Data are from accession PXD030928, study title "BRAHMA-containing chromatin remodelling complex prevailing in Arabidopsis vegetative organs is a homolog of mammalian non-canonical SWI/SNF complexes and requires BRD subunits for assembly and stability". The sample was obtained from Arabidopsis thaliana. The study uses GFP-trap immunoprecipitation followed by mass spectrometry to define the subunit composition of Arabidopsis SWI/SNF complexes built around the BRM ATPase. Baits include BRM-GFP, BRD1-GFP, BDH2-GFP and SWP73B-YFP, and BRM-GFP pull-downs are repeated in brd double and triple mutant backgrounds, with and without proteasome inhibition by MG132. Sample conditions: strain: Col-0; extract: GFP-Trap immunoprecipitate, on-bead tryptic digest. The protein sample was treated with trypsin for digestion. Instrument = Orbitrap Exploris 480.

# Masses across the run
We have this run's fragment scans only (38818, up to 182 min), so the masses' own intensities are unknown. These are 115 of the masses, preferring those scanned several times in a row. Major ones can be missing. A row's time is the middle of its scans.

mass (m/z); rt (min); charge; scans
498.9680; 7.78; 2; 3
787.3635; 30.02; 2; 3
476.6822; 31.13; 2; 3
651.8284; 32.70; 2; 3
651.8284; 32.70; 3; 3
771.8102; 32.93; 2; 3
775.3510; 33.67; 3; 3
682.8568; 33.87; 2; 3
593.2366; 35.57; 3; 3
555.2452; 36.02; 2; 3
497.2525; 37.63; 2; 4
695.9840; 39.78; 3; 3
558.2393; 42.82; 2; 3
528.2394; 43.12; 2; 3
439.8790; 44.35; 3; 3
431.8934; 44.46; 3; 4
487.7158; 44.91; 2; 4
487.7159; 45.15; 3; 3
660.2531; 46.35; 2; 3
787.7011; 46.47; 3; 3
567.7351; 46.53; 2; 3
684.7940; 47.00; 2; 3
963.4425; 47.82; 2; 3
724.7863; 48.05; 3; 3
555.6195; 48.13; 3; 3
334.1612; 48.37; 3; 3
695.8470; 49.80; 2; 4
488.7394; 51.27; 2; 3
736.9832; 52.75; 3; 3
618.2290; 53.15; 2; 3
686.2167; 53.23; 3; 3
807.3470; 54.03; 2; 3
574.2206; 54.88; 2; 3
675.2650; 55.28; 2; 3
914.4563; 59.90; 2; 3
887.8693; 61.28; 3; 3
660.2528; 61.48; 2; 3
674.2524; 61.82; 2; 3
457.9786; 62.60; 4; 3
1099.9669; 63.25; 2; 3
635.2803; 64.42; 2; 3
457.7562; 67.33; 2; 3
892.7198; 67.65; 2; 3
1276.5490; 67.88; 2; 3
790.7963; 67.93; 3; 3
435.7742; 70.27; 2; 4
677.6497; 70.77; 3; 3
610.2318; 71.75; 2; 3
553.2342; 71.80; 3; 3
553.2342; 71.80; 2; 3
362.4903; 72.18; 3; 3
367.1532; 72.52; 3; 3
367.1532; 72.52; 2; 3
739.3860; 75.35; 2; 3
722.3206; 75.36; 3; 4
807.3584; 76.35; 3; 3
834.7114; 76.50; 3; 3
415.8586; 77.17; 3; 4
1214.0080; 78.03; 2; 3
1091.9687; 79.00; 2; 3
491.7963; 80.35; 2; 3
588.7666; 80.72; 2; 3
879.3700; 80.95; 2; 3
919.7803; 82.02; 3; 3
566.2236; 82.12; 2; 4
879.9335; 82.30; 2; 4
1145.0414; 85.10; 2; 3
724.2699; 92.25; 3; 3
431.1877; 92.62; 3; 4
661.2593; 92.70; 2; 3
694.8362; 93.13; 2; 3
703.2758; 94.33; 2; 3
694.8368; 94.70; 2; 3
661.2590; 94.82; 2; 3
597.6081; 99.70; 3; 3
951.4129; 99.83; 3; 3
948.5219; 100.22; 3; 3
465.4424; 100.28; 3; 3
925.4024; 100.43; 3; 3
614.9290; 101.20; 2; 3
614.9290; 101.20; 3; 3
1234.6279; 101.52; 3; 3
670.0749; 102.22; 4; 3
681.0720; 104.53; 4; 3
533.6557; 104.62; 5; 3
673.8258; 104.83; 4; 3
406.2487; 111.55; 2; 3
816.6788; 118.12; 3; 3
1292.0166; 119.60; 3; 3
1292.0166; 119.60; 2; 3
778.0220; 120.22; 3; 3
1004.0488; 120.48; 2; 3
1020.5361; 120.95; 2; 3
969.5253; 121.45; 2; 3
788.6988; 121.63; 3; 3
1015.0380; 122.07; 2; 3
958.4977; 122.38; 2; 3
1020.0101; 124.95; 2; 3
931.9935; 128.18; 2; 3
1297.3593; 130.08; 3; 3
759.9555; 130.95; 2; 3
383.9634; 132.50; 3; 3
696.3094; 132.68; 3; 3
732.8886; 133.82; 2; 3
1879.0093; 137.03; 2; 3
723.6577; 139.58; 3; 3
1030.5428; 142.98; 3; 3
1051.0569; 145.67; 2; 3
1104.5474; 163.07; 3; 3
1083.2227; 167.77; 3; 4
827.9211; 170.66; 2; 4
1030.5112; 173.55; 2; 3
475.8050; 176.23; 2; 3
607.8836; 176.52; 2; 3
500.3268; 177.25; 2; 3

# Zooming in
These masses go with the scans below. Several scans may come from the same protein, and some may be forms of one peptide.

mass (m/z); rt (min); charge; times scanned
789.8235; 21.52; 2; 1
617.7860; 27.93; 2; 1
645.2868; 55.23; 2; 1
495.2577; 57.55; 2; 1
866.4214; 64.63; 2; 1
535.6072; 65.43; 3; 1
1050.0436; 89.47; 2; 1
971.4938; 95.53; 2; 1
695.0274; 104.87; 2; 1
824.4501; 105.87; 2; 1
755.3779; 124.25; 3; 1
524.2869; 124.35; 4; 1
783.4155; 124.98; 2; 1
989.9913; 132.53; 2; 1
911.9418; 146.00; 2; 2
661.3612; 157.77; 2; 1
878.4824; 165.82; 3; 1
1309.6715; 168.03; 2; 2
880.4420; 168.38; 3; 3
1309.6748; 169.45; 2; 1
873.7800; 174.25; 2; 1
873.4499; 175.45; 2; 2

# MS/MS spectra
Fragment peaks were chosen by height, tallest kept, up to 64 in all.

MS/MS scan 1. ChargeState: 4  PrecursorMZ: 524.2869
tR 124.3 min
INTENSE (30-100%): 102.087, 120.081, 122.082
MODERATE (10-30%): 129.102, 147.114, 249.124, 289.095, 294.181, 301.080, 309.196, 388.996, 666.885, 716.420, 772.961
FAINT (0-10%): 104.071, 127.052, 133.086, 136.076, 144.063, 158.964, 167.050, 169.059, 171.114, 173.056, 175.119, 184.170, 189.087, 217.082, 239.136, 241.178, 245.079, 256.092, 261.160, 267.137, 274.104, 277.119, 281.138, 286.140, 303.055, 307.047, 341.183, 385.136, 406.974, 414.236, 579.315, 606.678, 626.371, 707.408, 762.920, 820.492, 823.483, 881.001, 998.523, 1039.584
First choice: FEGDTLVNRIELKGIDFK
Confidence in the match: firm, 99%
From: Green fluorescent protein (GFP, P42212, Aequorea victoria)
Ions assigned:
120.081: F immonium
129.102: y1-H2O
147.114: y1
171.114: internal GI
173.056: internal GD
189.087: internal DT-CO
217.082: internal DT
249.124: a2
256.092: internal GDT-H2O
274.104: internal GDT
277.119: b2
286.140: internal GID
294.181: y2
414.236: internal KGID
579.315: y5
606.678: y16^3+
666.885: y11^2+
707.408: y6
716.420: y12^2+
772.961: y13^2+
820.492: y7
823.483: y14^2+
881.001: y15^2+

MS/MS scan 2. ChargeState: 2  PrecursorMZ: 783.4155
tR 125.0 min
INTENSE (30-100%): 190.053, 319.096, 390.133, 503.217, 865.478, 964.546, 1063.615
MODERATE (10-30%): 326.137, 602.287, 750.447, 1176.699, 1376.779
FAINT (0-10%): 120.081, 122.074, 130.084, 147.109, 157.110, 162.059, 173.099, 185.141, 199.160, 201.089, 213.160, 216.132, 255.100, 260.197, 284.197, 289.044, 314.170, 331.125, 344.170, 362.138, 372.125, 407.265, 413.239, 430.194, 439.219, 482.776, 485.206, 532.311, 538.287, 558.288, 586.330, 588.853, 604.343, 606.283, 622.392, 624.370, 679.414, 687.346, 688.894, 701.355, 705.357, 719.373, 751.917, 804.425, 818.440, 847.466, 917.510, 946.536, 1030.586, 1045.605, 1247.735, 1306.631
First choice: [Acetyl]-M[Oxidation]EALVVDAGSKFLK
Confidence in the match: firm, 99%
From: Actin-related protein 7 (ARP7, Q8L4Y5)
Ions assigned:
120.081: F immonium
162.059: a1
190.053: b1
213.160: internal LV
255.100: b2-CH4SO
260.197: y2
284.197: internal ALV
314.170: internal EAL
319.096: b2
326.137: b3-CH4SO
331.125: internal DAGS
362.138: a3
372.125: b3-H2O
390.133: b3
407.265: y3
413.239: internal EALV
439.219: b4-CH4SO
482.776: y9^2+
485.206: b4-H2O
503.217: b4
532.311: y10^2+
538.287: b5-CH4SO
588.853: y11^2+
602.287: b5
622.392: y5
624.370: y12^2+
679.414: y6
688.894: y13^2+
701.355: b6
750.447: y7
847.466: y8-H2O
865.478: y8
946.536: y9-H2O
964.546: y9
1045.605: y10-H2O
1063.615: y10
1176.699: y11
1247.735: y12
1306.631: b12
1376.779: y13

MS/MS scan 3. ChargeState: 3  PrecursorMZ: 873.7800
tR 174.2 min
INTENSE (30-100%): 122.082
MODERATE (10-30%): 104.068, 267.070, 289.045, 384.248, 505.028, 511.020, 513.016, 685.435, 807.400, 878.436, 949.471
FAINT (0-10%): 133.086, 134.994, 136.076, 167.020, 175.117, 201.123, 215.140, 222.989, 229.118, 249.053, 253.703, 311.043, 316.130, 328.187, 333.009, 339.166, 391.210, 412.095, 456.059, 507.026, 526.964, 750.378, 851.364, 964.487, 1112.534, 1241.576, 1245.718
First choice: EVVLTPTHLAIAMEYAAGGELFER picked at isotope +2
Confidence in the match: tentative, 45%
Alternative assignments: EVVLTPTHIAIAMEYAAGGELFER picked at isotope +2 [tentative, 45%]
The sequence fits with Ile and with Leu.
From: Serine/threonine-protein kinase SRK2A (SRK2A, P43291) (or a close relative)
Ions assigned for the leading candidate:
136.076: Y immonium
175.117: y1
201.123: a2
229.118: b2
328.187: b3
750.378: y6
807.400: y7
878.436: y8
949.471: y9
1112.534: y10
1241.576: y11
1245.718: b12

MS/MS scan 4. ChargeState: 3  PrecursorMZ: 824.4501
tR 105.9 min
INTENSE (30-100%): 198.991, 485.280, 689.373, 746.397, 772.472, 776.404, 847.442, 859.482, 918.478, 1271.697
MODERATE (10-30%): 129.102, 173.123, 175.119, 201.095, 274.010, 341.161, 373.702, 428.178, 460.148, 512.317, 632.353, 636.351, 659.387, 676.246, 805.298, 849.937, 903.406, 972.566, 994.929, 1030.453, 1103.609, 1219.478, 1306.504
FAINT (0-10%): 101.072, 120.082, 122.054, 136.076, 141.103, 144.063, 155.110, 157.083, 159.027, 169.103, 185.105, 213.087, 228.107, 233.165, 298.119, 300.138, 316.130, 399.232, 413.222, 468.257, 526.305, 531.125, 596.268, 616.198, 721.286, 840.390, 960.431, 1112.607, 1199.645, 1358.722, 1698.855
First choice: FLKAGAAIPDQSPAMIIPSQMKR picked at isotope +1
Confidence in the match: good, 90%
From: Actin-related protein 7 (ARP7, Q8L4Y5)
Ions assigned:
101.072: Q immonium
120.082: F immonium
175.119: y1
233.165: a2
300.138: internal PAM
373.702: y6^2+
413.222: internal PAMI
428.178: internal PDQS
526.305: internal PAMII
596.268: internal PDQSPA
636.351: y11^2+
659.387: b7
746.397: y6
772.472: b8
849.937: y15^2+
859.482: y7
972.566: y8
1103.609: y9
1112.607: b11
1199.645: b12
1271.697: y11
1358.722: y12
1698.855: y15

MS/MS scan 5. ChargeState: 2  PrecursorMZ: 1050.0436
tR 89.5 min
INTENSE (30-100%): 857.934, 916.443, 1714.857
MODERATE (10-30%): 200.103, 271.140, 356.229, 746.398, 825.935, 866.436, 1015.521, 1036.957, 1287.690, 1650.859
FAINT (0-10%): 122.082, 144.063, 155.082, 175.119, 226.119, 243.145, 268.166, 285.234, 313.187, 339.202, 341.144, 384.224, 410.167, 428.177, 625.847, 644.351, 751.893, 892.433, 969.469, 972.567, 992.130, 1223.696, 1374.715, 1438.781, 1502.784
First choice: AGAAIPDQSPAM[Oxidation]IIPSQMKR picked at isotope +1
Confidence in the match: good, 90%
From: Actin-related protein 7 (ARP7, Q8L4Y5)
Ions assigned:
175.119: y1
200.103: b3
243.145: a4
271.140: b4
313.187: internal GAAI
341.144: internal PDQ
356.229: a5
384.224: b5
428.177: internal PDQS
644.351: y11^2+
746.398: y6
751.893: y13^2+
825.935: y15-CH4SO^2+
857.934: y15^2+
972.567: y8
1223.696: y11-CH4SO
1287.690: y11
1374.715: y12
1438.781: y13-CH4SO
1502.784: y13
1650.859: y15-CH4SO
1714.857: y15

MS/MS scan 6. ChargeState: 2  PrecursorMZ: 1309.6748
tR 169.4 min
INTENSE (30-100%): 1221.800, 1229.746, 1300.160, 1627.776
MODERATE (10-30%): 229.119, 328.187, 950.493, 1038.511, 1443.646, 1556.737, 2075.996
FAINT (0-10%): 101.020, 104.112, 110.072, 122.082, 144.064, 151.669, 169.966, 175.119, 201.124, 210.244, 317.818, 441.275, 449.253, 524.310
First choice: EVVLTPTHLAIAMEYAAGGELFER picked at isotope +1
Confidence in the match: tentative, 45%
Alternative assignments: EVVLTPTHIAIAMEYAAGGELFER picked at isotope +1 [tentative, 45%]
The sequence fits with Ile and with Leu.
From: Serine/threonine-protein kinase SRK2A (SRK2A, P43291) (or a close relative)
Ions assigned for the leading candidate:
110.072: H immonium
175.119: y1
201.124: a2
229.119: b2
328.187: b3
441.275: b4
449.253: internal PTHL
524.310: b5-H2O
1038.511: y19^2+
1300.160: prec-H2O^2+
1443.646: y13
1556.737: y14
1627.776: y15
2075.996: y19

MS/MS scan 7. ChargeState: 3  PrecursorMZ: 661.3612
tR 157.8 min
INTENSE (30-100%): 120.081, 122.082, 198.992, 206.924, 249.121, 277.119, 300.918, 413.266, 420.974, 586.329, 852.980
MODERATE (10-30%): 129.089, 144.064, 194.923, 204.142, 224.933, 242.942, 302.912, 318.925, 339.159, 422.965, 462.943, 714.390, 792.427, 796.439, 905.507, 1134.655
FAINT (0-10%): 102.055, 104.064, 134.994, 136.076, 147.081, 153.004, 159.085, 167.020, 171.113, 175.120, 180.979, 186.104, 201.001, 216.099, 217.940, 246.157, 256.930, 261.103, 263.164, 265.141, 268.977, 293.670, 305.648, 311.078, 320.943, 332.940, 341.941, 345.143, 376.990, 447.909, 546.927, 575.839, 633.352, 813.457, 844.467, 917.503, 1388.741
First choice: FELGGTELTKLFAQELGK picked at isotope +1
Confidence in the match: fair, 75%
Alternative assignments: other [speculative, 25%]
From: Actin-related protein 7 (ARP7, Q8L4Y5), if the peptide is right
Ions assigned:
102.055: E immonium
120.081: F immonium
216.099: internal GGT
249.121: a2
277.119: b2
345.143: internal GGTE
792.427: y7
796.439: y15^2+
844.467: y16-NH3^2+
852.980: y16^2+
905.507: y8
917.503: y17^2+
1134.655: y10

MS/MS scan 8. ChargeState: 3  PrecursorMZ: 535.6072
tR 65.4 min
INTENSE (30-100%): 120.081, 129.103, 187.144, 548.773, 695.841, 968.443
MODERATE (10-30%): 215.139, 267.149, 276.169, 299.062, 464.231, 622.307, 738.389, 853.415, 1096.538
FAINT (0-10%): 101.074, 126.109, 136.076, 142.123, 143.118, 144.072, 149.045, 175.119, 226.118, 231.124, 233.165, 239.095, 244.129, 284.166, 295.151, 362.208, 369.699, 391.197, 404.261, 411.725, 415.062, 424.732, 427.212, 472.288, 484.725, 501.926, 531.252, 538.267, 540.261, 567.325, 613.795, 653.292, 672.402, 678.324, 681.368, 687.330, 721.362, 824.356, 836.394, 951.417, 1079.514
First choice: TIFFKDDGNYKTR
Confidence in the match: firm, 99%
From: Green fluorescent protein (GFP, P42212, Aequorea victoria)
Ions assigned:
120.081: F immonium
136.076: Y immonium
175.119: y1
187.144: a2
215.139: b2
244.129: internal KD
276.169: y2
284.166: y4^2+
362.208: b3
369.699: y6^2+
391.197: internal FKD
404.261: y3
427.212: y7^2+
464.231: y11^3+
484.725: y8^2+
501.926: y12^3+
538.267: internal FFKD
540.261: y9-NH3^2+
548.773: y9^2+
567.325: y4
613.795: y10-NH3^2+
622.307: y10^2+
681.368: y5
687.330: y11-NH3^2+
695.841: y11^2+
721.362: y6-NH3
738.389: y6
836.394: y7-NH3
853.415: y7
951.417: y8-NH3
968.443: y8
1079.514: y9-NH3
1096.538: y9

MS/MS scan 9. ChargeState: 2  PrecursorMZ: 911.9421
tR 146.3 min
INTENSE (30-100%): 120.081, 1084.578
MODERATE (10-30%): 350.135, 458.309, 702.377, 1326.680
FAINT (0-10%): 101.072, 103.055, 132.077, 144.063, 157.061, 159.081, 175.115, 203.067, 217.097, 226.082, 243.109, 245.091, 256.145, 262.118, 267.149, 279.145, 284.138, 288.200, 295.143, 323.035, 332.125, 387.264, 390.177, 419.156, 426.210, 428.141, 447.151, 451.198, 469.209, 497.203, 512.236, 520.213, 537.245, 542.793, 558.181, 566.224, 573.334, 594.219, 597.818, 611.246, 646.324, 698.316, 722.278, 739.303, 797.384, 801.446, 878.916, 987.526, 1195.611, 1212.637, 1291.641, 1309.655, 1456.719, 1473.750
First choice: SDFFNQPWVEDAVIR
Confidence in the match: firm, 99%
From: SWI/SNF complex component SNF12 homolog (At5g14170, Q9FMT4)
Ions assigned:
101.072: Q immonium
120.081: F immonium
203.067: b2
243.109: internal NQ
256.145: internal PW-CO
262.118: internal FN
267.149: internal FF-CO
284.138: internal PW
288.200: y2
295.143: internal FF
332.125: b3-H2O
350.135: b3
390.177: internal FNQ
458.309: y4
469.209: a4
497.203: b4
537.245: internal FFNQ
542.793: y9^2+
573.334: y5
594.219: b5-NH3
597.818: y10-H2O^2+
611.246: b5
698.316: internal PWVEDA
702.377: y6
722.278: b6-NH3
739.303: b6
801.446: y7
987.526: y8
1084.578: y9
1195.611: y10-NH3
1212.637: y10
1309.655: y11-NH3
1326.680: y11
1456.719: y12-NH3
1473.750: y12

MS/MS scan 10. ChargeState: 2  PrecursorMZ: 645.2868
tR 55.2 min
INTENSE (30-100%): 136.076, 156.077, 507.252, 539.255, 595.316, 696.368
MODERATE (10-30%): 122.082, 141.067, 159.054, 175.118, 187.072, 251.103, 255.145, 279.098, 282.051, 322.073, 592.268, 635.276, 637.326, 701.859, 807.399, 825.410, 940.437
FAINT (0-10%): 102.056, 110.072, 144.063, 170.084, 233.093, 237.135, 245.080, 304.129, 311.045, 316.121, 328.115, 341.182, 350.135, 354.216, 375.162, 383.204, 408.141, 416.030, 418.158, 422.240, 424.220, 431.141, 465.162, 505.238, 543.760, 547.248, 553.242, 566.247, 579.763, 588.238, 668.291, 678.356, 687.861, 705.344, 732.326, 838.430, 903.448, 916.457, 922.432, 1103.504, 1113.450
First choice: ADYDETGPSVVH
Confidence in the match: firm, 99%
From: Actin-related protein 7 (ARP7, Q8L4Y5)
Ions assigned:
102.056: E immonium
110.072: H immonium
136.076: Y immonium
156.077: y1
187.072: b2
237.135: y2-H2O
251.103: internal DY-CO
255.145: y2
279.098: internal DY
341.182: internal GPSV
350.135: b3
354.216: y3
408.141: internal YDE
465.162: b4
595.316: y6
678.356: y7-H2O
696.368: y7
807.399: y8-H2O
825.410: y8
922.432: y9-H2O
940.437: y9
1103.504: y10

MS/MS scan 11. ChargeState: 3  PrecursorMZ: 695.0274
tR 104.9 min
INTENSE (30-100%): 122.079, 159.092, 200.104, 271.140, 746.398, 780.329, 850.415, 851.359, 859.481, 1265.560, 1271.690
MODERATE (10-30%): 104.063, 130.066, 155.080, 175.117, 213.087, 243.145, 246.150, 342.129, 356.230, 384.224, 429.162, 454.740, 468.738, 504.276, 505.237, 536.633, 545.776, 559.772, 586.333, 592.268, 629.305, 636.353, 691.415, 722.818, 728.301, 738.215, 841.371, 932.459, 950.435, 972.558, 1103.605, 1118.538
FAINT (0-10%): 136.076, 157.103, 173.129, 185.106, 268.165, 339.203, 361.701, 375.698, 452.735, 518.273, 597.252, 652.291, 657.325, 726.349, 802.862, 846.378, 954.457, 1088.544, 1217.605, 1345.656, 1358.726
First choice: AGAAIPDQ[Deamidated]SPAMIIPSQMKR
Confidence in the match: good, 90%
From: Actin-related protein 7 (ARP7, Q8L4Y5)
Ions assigned:
175.117: y1
200.104: b3
243.145: a4
271.140: b4
342.129: internal PDQ[Deamidated]
356.230: a5
384.224: b5
429.162: internal PDQ[Deamidated]S
597.252: internal PDQ[Deamidated]SPA
636.353: y11^2+
746.398: y6
850.415: y15^2+
859.481: y7
972.558: y8
1103.605: y9
1271.690: y11
1358.726: y12

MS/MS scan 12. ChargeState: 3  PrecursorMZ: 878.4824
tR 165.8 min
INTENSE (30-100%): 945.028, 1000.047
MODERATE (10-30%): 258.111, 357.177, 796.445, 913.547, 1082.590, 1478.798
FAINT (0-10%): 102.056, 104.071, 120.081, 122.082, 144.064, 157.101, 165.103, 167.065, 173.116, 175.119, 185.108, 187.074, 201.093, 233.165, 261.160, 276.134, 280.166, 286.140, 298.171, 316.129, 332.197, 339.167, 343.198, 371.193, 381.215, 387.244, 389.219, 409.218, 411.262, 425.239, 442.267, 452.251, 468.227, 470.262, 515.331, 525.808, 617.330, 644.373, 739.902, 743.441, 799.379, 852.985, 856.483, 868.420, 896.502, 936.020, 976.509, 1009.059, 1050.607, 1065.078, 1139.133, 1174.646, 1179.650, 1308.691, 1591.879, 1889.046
First choice: VGEALFQPSILGLEEHGIVEQLVR
Confidence in the match: firm, 99%
From: Actin-related protein 7 (ARP7, Q8L4Y5)
Ions assigned:
102.056: E immonium
120.081: F immonium
175.119: y1
187.074: internal GE
233.165: internal LF-CO
258.111: internal EQ
261.160: internal LF
276.134: internal FQ
286.140: b3
332.197: internal ALF
339.167: b4-H2O
357.177: b4
371.193: internal EQL
389.219: internal LFQ
411.262: internal PSIL
442.267: a5
452.251: b5-H2O
470.262: b5
515.331: y4
525.808: y9^2+
617.330: b6
644.373: y5
739.902: y13^2+
743.441: y6
796.445: y14^2+
852.985: y15^2+
896.502: y16^2+
913.547: y8
936.020: y17-H2O^2+
945.028: y17^2+
1000.047: y18-H2O^2+
1009.059: y18^2+
1050.607: y9
1082.590: y19^2+
1139.133: y20^2+
1174.646: y21^2+
1179.650: y10
1308.691: y11
1478.798: y13
1591.879: y14
1889.046: y17

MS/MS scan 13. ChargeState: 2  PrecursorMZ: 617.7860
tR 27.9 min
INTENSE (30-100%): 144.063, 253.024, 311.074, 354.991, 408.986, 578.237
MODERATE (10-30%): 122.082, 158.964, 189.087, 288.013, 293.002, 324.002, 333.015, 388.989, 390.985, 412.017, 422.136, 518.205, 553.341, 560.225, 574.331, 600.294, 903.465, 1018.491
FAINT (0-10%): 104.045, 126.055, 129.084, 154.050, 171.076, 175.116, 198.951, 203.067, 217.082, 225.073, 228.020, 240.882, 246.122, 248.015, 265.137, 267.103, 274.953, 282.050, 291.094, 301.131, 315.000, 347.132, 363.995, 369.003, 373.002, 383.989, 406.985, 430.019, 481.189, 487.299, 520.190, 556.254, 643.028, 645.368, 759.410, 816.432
First choice: SEDSGNASVAAAR
Confidence in the match: good, 90%
From: hypothetical protein (AT9943_LOCUS22208, A0A7G2FGY0)
Ions assigned:
189.087: a2
217.082: b2
487.299: y5
574.331: y6
645.368: y7
759.410: y8
816.432: y9
903.465: y10
1018.491: y11

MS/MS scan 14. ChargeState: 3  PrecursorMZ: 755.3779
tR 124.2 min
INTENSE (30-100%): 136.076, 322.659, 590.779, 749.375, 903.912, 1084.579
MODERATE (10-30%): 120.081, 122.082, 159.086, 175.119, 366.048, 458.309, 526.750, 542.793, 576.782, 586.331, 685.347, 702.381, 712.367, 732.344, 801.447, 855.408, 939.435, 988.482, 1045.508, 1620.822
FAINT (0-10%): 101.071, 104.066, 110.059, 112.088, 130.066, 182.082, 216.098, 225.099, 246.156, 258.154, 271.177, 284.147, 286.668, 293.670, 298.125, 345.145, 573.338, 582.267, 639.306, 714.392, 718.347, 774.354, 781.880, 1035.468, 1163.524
Against scan 9, this peptide measures about 441.24 Da heavier. Shared peaks include that scan's y4, y5, y6, y7, y9 and y9^2+.
First choice: ERRSDFFNQPWVEDAVIR
Confidence in the match: firm, 99%
From: SWI/SNF complex component SNF12 homolog (At5g14170, Q9FMT4)
Ions assigned:
101.071: Q immonium
112.088: R-NH3 immonium
120.081: F immonium
175.119: y1
258.154: a2
271.177: y2-NH3
322.659: b5^2+
458.309: y4
526.750: b8^2+
542.793: y9^2+
573.338: y5
582.267: b9-NH3^2+
590.779: b9^2+
639.306: b10^2+
685.347: y6-NH3
702.381: y6
712.367: y17^3+
732.344: b11^2+
749.375: prec-H2O^3+
774.354: b6-NH3
781.880: b12^2+
801.447: y7
903.912: b14^2+
939.435: b15^2+
1035.468: b8-NH3
1045.508: b17^2+
1084.579: y9
1163.524: b9-NH3
1620.822: y13

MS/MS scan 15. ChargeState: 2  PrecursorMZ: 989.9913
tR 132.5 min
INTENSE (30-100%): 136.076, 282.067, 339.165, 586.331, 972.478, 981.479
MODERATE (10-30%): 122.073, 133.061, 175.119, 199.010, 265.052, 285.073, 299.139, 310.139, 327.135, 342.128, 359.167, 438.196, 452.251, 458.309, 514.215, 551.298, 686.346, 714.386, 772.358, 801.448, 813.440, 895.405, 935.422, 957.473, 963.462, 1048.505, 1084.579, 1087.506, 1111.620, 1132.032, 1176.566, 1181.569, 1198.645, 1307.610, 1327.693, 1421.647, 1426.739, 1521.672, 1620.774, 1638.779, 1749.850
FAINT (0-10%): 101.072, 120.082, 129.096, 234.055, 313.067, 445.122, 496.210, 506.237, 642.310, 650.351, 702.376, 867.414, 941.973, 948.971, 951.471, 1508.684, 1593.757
Relative to scan 9, this peptide measures about 156.10 Da heavier. The peaks in common include scan 9's y4, y6, y7 and y9. Moved by the same mass: that scan's b2 to 359.167 (b3 here), b3 to 506.237 (b4 here), b6 to 895.405 (b7 here).
First choice: RSDFFNQPWVEDAVIR
Confidence in the match: good, 90%
From: SWI/SNF complex component SNF12 homolog (At5g14170, Q9FMT4)
Ions assigned:
101.072: Q immonium
120.082: F immonium
175.119: y1
359.167: b3
458.309: y4
506.237: b4
702.376: y6
801.448: y7
867.414: a7
895.405: b7
981.479: prec-NH3^2+
1084.579: y9
1521.672: b12

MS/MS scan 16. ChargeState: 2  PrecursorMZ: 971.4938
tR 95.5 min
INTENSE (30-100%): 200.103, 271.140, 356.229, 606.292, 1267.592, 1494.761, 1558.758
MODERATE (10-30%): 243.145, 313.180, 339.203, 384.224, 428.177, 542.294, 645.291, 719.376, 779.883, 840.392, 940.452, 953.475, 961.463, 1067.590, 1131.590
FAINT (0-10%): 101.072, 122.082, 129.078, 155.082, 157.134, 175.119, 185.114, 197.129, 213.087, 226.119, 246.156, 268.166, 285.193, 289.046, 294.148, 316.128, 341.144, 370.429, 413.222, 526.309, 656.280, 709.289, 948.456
Relative to scan 11, this peptide measures about 141.09 Da lighter. Recurring here: that scan's b3, b4 and b5. Moved by the same mass, divided by the ion's charge: that scan's y15^2+ to 779.883 (y14^2+ here).
First choice: AGAAIPDQSPAMIIPSQM[Oxidation]K
Confidence in the match: good, 90%
From: Actin-related protein 7 (ARP7, Q8L4Y5)
Ions assigned:
101.072: a2
200.103: b3
213.087: internal PD
243.145: a4
271.140: b4
294.148: y2
341.144: internal PDQ
356.229: a5
384.224: b5
413.222: internal PAMI
428.177: internal PDQS
526.309: internal PAMII
542.294: y5-CH4SO
606.292: y5
719.376: y6
779.883: y14^2+
1067.590: y10-CH4SO
1131.590: y10
1494.761: y14-CH4SO
1558.758: y14

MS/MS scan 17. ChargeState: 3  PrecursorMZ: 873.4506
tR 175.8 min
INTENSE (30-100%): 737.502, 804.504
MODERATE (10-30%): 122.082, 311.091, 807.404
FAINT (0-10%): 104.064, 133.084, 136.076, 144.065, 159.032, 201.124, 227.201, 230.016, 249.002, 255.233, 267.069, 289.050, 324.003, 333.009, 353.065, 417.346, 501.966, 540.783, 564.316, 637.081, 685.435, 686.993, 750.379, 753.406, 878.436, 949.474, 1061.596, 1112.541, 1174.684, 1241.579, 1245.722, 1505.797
First choice: EVVLTPTHLAIAMEYAAGGELFER picked at isotope +1
Confidence in the match: tentative, 45%
Alternative assignments: EVVLTPTHIAIAMEYAAGGELFER picked at isotope +1 [tentative, 45%]
The sequence fits with Ile and with Leu.
From: Serine/threonine-protein kinase SRK2A (SRK2A, P43291) (or a close relative)
Ions assigned for the leading candidate:
136.076: Y immonium
201.124: a2
564.316: y4
750.379: y6
753.406: b14^2+
807.404: y7
878.436: y8
949.474: y9
1061.596: b10
1112.541: y10
1174.684: b11
1241.579: y11
1245.722: b12
1505.797: b14

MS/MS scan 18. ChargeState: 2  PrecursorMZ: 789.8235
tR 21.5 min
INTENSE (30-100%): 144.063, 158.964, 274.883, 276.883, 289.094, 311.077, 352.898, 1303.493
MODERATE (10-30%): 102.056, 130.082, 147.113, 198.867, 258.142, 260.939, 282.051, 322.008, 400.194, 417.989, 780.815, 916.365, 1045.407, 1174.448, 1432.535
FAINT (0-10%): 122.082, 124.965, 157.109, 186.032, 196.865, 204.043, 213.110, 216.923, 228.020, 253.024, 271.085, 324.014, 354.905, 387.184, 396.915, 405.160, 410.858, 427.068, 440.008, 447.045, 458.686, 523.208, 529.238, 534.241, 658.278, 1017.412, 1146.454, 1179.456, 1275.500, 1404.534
First choice: RQDEEEEEEEEK
Confidence in the match: firm, 99%
From: hypothetical protein (AT9943_LOCUS22208, A0A7G2FGY0)
Ions assigned:
102.056: E immonium
147.113: y1
258.142: y2-H2O
387.184: y3-H2O
400.194: b3
458.686: b7^2+
523.208: b8^2+
529.238: b4
534.241: y4
658.278: b5
780.815: prec-H2O^2+
916.365: b7
1017.412: a8
1045.407: b8
1146.454: a9
1174.448: b9
1179.456: y9
1275.500: a10
1303.493: b10
1404.534: y11-H2O
1432.535: b11

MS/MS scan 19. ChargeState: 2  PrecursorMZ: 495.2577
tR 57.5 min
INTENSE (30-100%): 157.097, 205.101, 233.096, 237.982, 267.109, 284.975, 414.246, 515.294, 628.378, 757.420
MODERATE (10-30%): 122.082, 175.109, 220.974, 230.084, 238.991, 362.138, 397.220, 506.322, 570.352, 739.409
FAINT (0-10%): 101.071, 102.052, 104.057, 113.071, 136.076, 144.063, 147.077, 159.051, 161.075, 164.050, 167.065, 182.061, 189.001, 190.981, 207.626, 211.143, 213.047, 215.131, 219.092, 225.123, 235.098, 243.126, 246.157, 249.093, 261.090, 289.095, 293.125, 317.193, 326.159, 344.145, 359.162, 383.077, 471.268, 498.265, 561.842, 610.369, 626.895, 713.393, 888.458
First choice: TMELTPAAR
Confidence in the match: firm, 99%
From: SWI/SNF complex component SNF12 homolog (At5g14170, Q9FMT4)
Ions assigned:
205.101: a2
207.626: y4^2+
233.096: b2
246.157: y2
261.090: internal ME
317.193: y3
362.138: b3
397.220: y4-NH3
414.246: y4
498.265: y5-NH3
515.294: y5
610.369: y6-H2O
628.378: y6
739.409: y7-H2O
757.420: y7
888.458: y8

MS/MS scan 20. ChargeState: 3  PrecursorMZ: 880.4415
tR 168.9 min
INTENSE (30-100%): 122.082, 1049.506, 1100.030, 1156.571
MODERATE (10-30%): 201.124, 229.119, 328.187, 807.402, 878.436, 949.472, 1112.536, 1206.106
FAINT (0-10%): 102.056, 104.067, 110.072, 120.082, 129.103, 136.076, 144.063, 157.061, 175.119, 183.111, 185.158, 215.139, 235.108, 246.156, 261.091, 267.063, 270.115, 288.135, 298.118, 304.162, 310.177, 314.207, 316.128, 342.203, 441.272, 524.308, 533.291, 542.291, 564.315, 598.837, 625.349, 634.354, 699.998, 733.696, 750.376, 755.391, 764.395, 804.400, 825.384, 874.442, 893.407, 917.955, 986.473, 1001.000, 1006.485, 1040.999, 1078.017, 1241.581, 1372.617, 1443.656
First choice: none found

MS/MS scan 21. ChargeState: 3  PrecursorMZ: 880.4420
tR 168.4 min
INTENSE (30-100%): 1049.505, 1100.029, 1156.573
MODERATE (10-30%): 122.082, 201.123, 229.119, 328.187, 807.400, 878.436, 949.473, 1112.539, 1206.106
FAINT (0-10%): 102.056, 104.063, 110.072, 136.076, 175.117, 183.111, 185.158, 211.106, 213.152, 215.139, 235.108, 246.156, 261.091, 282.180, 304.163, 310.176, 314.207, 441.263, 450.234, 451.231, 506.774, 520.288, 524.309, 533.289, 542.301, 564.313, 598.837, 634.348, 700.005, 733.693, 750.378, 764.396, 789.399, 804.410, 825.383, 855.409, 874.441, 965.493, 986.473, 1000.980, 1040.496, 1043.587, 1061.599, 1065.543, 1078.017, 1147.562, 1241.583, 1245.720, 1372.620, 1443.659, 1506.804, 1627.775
First choice: not identified

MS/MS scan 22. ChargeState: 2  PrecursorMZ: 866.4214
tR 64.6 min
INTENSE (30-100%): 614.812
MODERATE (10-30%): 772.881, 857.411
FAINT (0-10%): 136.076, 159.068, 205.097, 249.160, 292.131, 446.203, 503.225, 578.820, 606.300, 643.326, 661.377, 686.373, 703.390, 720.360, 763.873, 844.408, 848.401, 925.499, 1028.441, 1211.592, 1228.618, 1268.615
First choice: YLNRRPAAGNDGPGSW picked at isotope +1
Confidence in the match: good, 90%
From: SWI/SNF complex component SNF12 homolog (At5g14170, Q9FMT4)
Ions assigned:
136.076: Y immonium
205.097: y1
249.160: a2
292.131: y2
446.203: y4
503.225: y5
606.300: b11-NH3^2+
614.812: b11^2+
643.326: b12^2+
686.373: b5-NH3
720.360: b14^2+
763.873: b15^2+
857.411: prec-NH3^2+
925.499: b8-NH3
1028.441: y11
1211.592: b11-NH3
1228.618: b11
1268.615: b12-NH3

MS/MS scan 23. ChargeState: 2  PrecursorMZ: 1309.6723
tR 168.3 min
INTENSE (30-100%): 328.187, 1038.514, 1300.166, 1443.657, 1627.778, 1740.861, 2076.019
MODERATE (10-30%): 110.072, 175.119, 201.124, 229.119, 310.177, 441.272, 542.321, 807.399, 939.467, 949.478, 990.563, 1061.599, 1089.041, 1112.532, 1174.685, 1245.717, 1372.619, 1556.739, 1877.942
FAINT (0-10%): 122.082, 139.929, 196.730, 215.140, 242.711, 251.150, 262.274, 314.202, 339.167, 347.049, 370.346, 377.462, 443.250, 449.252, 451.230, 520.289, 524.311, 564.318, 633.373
First choice: EVVLTPTHLAIAMEYAAGGELFER picked at isotope +1
Confidence in the match: tentative, 50%
Alternative assignments: EVVLTPTHIAIAMEYAAGGELFER picked at isotope +1 [tentative, 50%]
The sequence fits with Ile and with Leu.
From: Serine/threonine-protein kinase SRK2A (SRK2A, P43291) (or a close relative)
Ions assigned for the leading candidate:
110.072: H immonium
175.119: y1
201.124: a2
215.140: internal LT
229.119: b2
251.150: internal HL
310.177: b3-H2O
328.187: b3
441.272: b4
449.252: internal PTHL
451.230: y3
520.289: internal PTHLA
524.311: b5-H2O
542.321: b5
564.318: y4
633.373: internal PTHLAI
807.399: y7
939.467: y17^2+
949.478: y9
990.563: b9
1038.514: y19^2+
1061.599: b10
1089.041: y20^2+
1112.532: y10
1174.685: b11
1245.717: b12
1300.166: prec-H2O^2+
1372.619: y12
1443.657: y13
1556.739: y14
1627.778: y15
1740.861: y16
2076.019: y19

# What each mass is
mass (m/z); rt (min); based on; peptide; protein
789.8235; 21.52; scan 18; RQDEEEEEEEEK; hypothetical protein (A0A7G2FGY0)
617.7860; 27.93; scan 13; SEDSGNASVAAAR; hypothetical protein (A0A7G2FGY0)
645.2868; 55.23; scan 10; ADYDETGPSVVH; ARP7
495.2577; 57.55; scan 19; TMELTPAAR; At5g14170
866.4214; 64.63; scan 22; YLNRRPAAGNDGPGSW picked at isotope +1; At5g14170
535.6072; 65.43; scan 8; TIFFKDDGNYKTR; GFP
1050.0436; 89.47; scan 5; AGAAIPDQSPAM[Oxidation]IIPSQMKR picked at isotope +1; ARP7
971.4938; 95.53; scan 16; AGAAIPDQSPAMIIPSQM[Oxidation]K; ARP7
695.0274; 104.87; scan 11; AGAAIPDQ[Deamidated]SPAMIIPSQMKR; ARP7
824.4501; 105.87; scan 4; FLKAGAAIPDQSPAMIIPSQMKR picked at isotope +1; ARP7
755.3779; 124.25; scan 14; ERRSDFFNQPWVEDAVIR; At5g14170
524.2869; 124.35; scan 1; FEGDTLVNRIELKGIDFK; GFP
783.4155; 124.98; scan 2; [Acetyl]-M[Oxidation]EALVVDAGSKFLK; ARP7
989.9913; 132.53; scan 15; RSDFFNQPWVEDAVIR; At5g14170
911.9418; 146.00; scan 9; SDFFNQPWVEDAVIR; At5g14170
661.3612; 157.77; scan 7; FELGGTELTKLFAQELGK picked at isotope +1 (uncertain); ARP7, if the peptide is right
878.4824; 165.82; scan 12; VGEALFQPSILGLEEHGIVEQLVR; ARP7
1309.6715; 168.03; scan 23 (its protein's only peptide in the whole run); EVVLTPTHLAIAMEYAAGGELFER picked at isotope +1 (I or L uncertain); SRK2A (or a close relative) (rests on one peptide)
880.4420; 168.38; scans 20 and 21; no label; -
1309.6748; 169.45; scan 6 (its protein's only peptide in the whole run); EVVLTPTHLAIAMEYAAGGELFER picked at isotope +1 (I or L uncertain); SRK2A (or a close relative) (rests on one peptide)
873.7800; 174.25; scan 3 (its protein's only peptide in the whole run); EVVLTPTHLAIAMEYAAGGELFER picked at isotope +2 (I or L uncertain); SRK2A (or a close relative) (rests on one peptide)
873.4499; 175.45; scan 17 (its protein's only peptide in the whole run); EVVLTPTHLAIAMEYAAGGELFER picked at isotope +1 (I or L uncertain); SRK2A (or a close relative) (rests on one peptide)

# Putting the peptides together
- Scans 1 and 8: 2 peptides of Green fluorescent protein (GFP, P42212, Aequorea victoria). These scans cover residues 97-109 and 114-131 of its 238 residues.
- Scans 2, 4, 5, 10, 11, 12 and 16: 6 peptides of Actin-related protein 7 (ARP7, Q8L4Y5). These scans cover residues 1-34, 240-263 and 348-359 of its 363 residues. Scan 7 may belong here too.
- Scans 9, 14, 15, 19 and 22: 5 peptides of SWI/SNF complex component SNF12 homolog (At5g14170, Q9FMT4). These scans cover residues 133-141 and 501-534 of its 534 residues.
- Scans 13 and 18: 2 peptides of hypothetical protein (AT9943_LOCUS22208, A0A7G2FGY0). These scans cover residues 130-141 and 742-754 of its 1533 residues.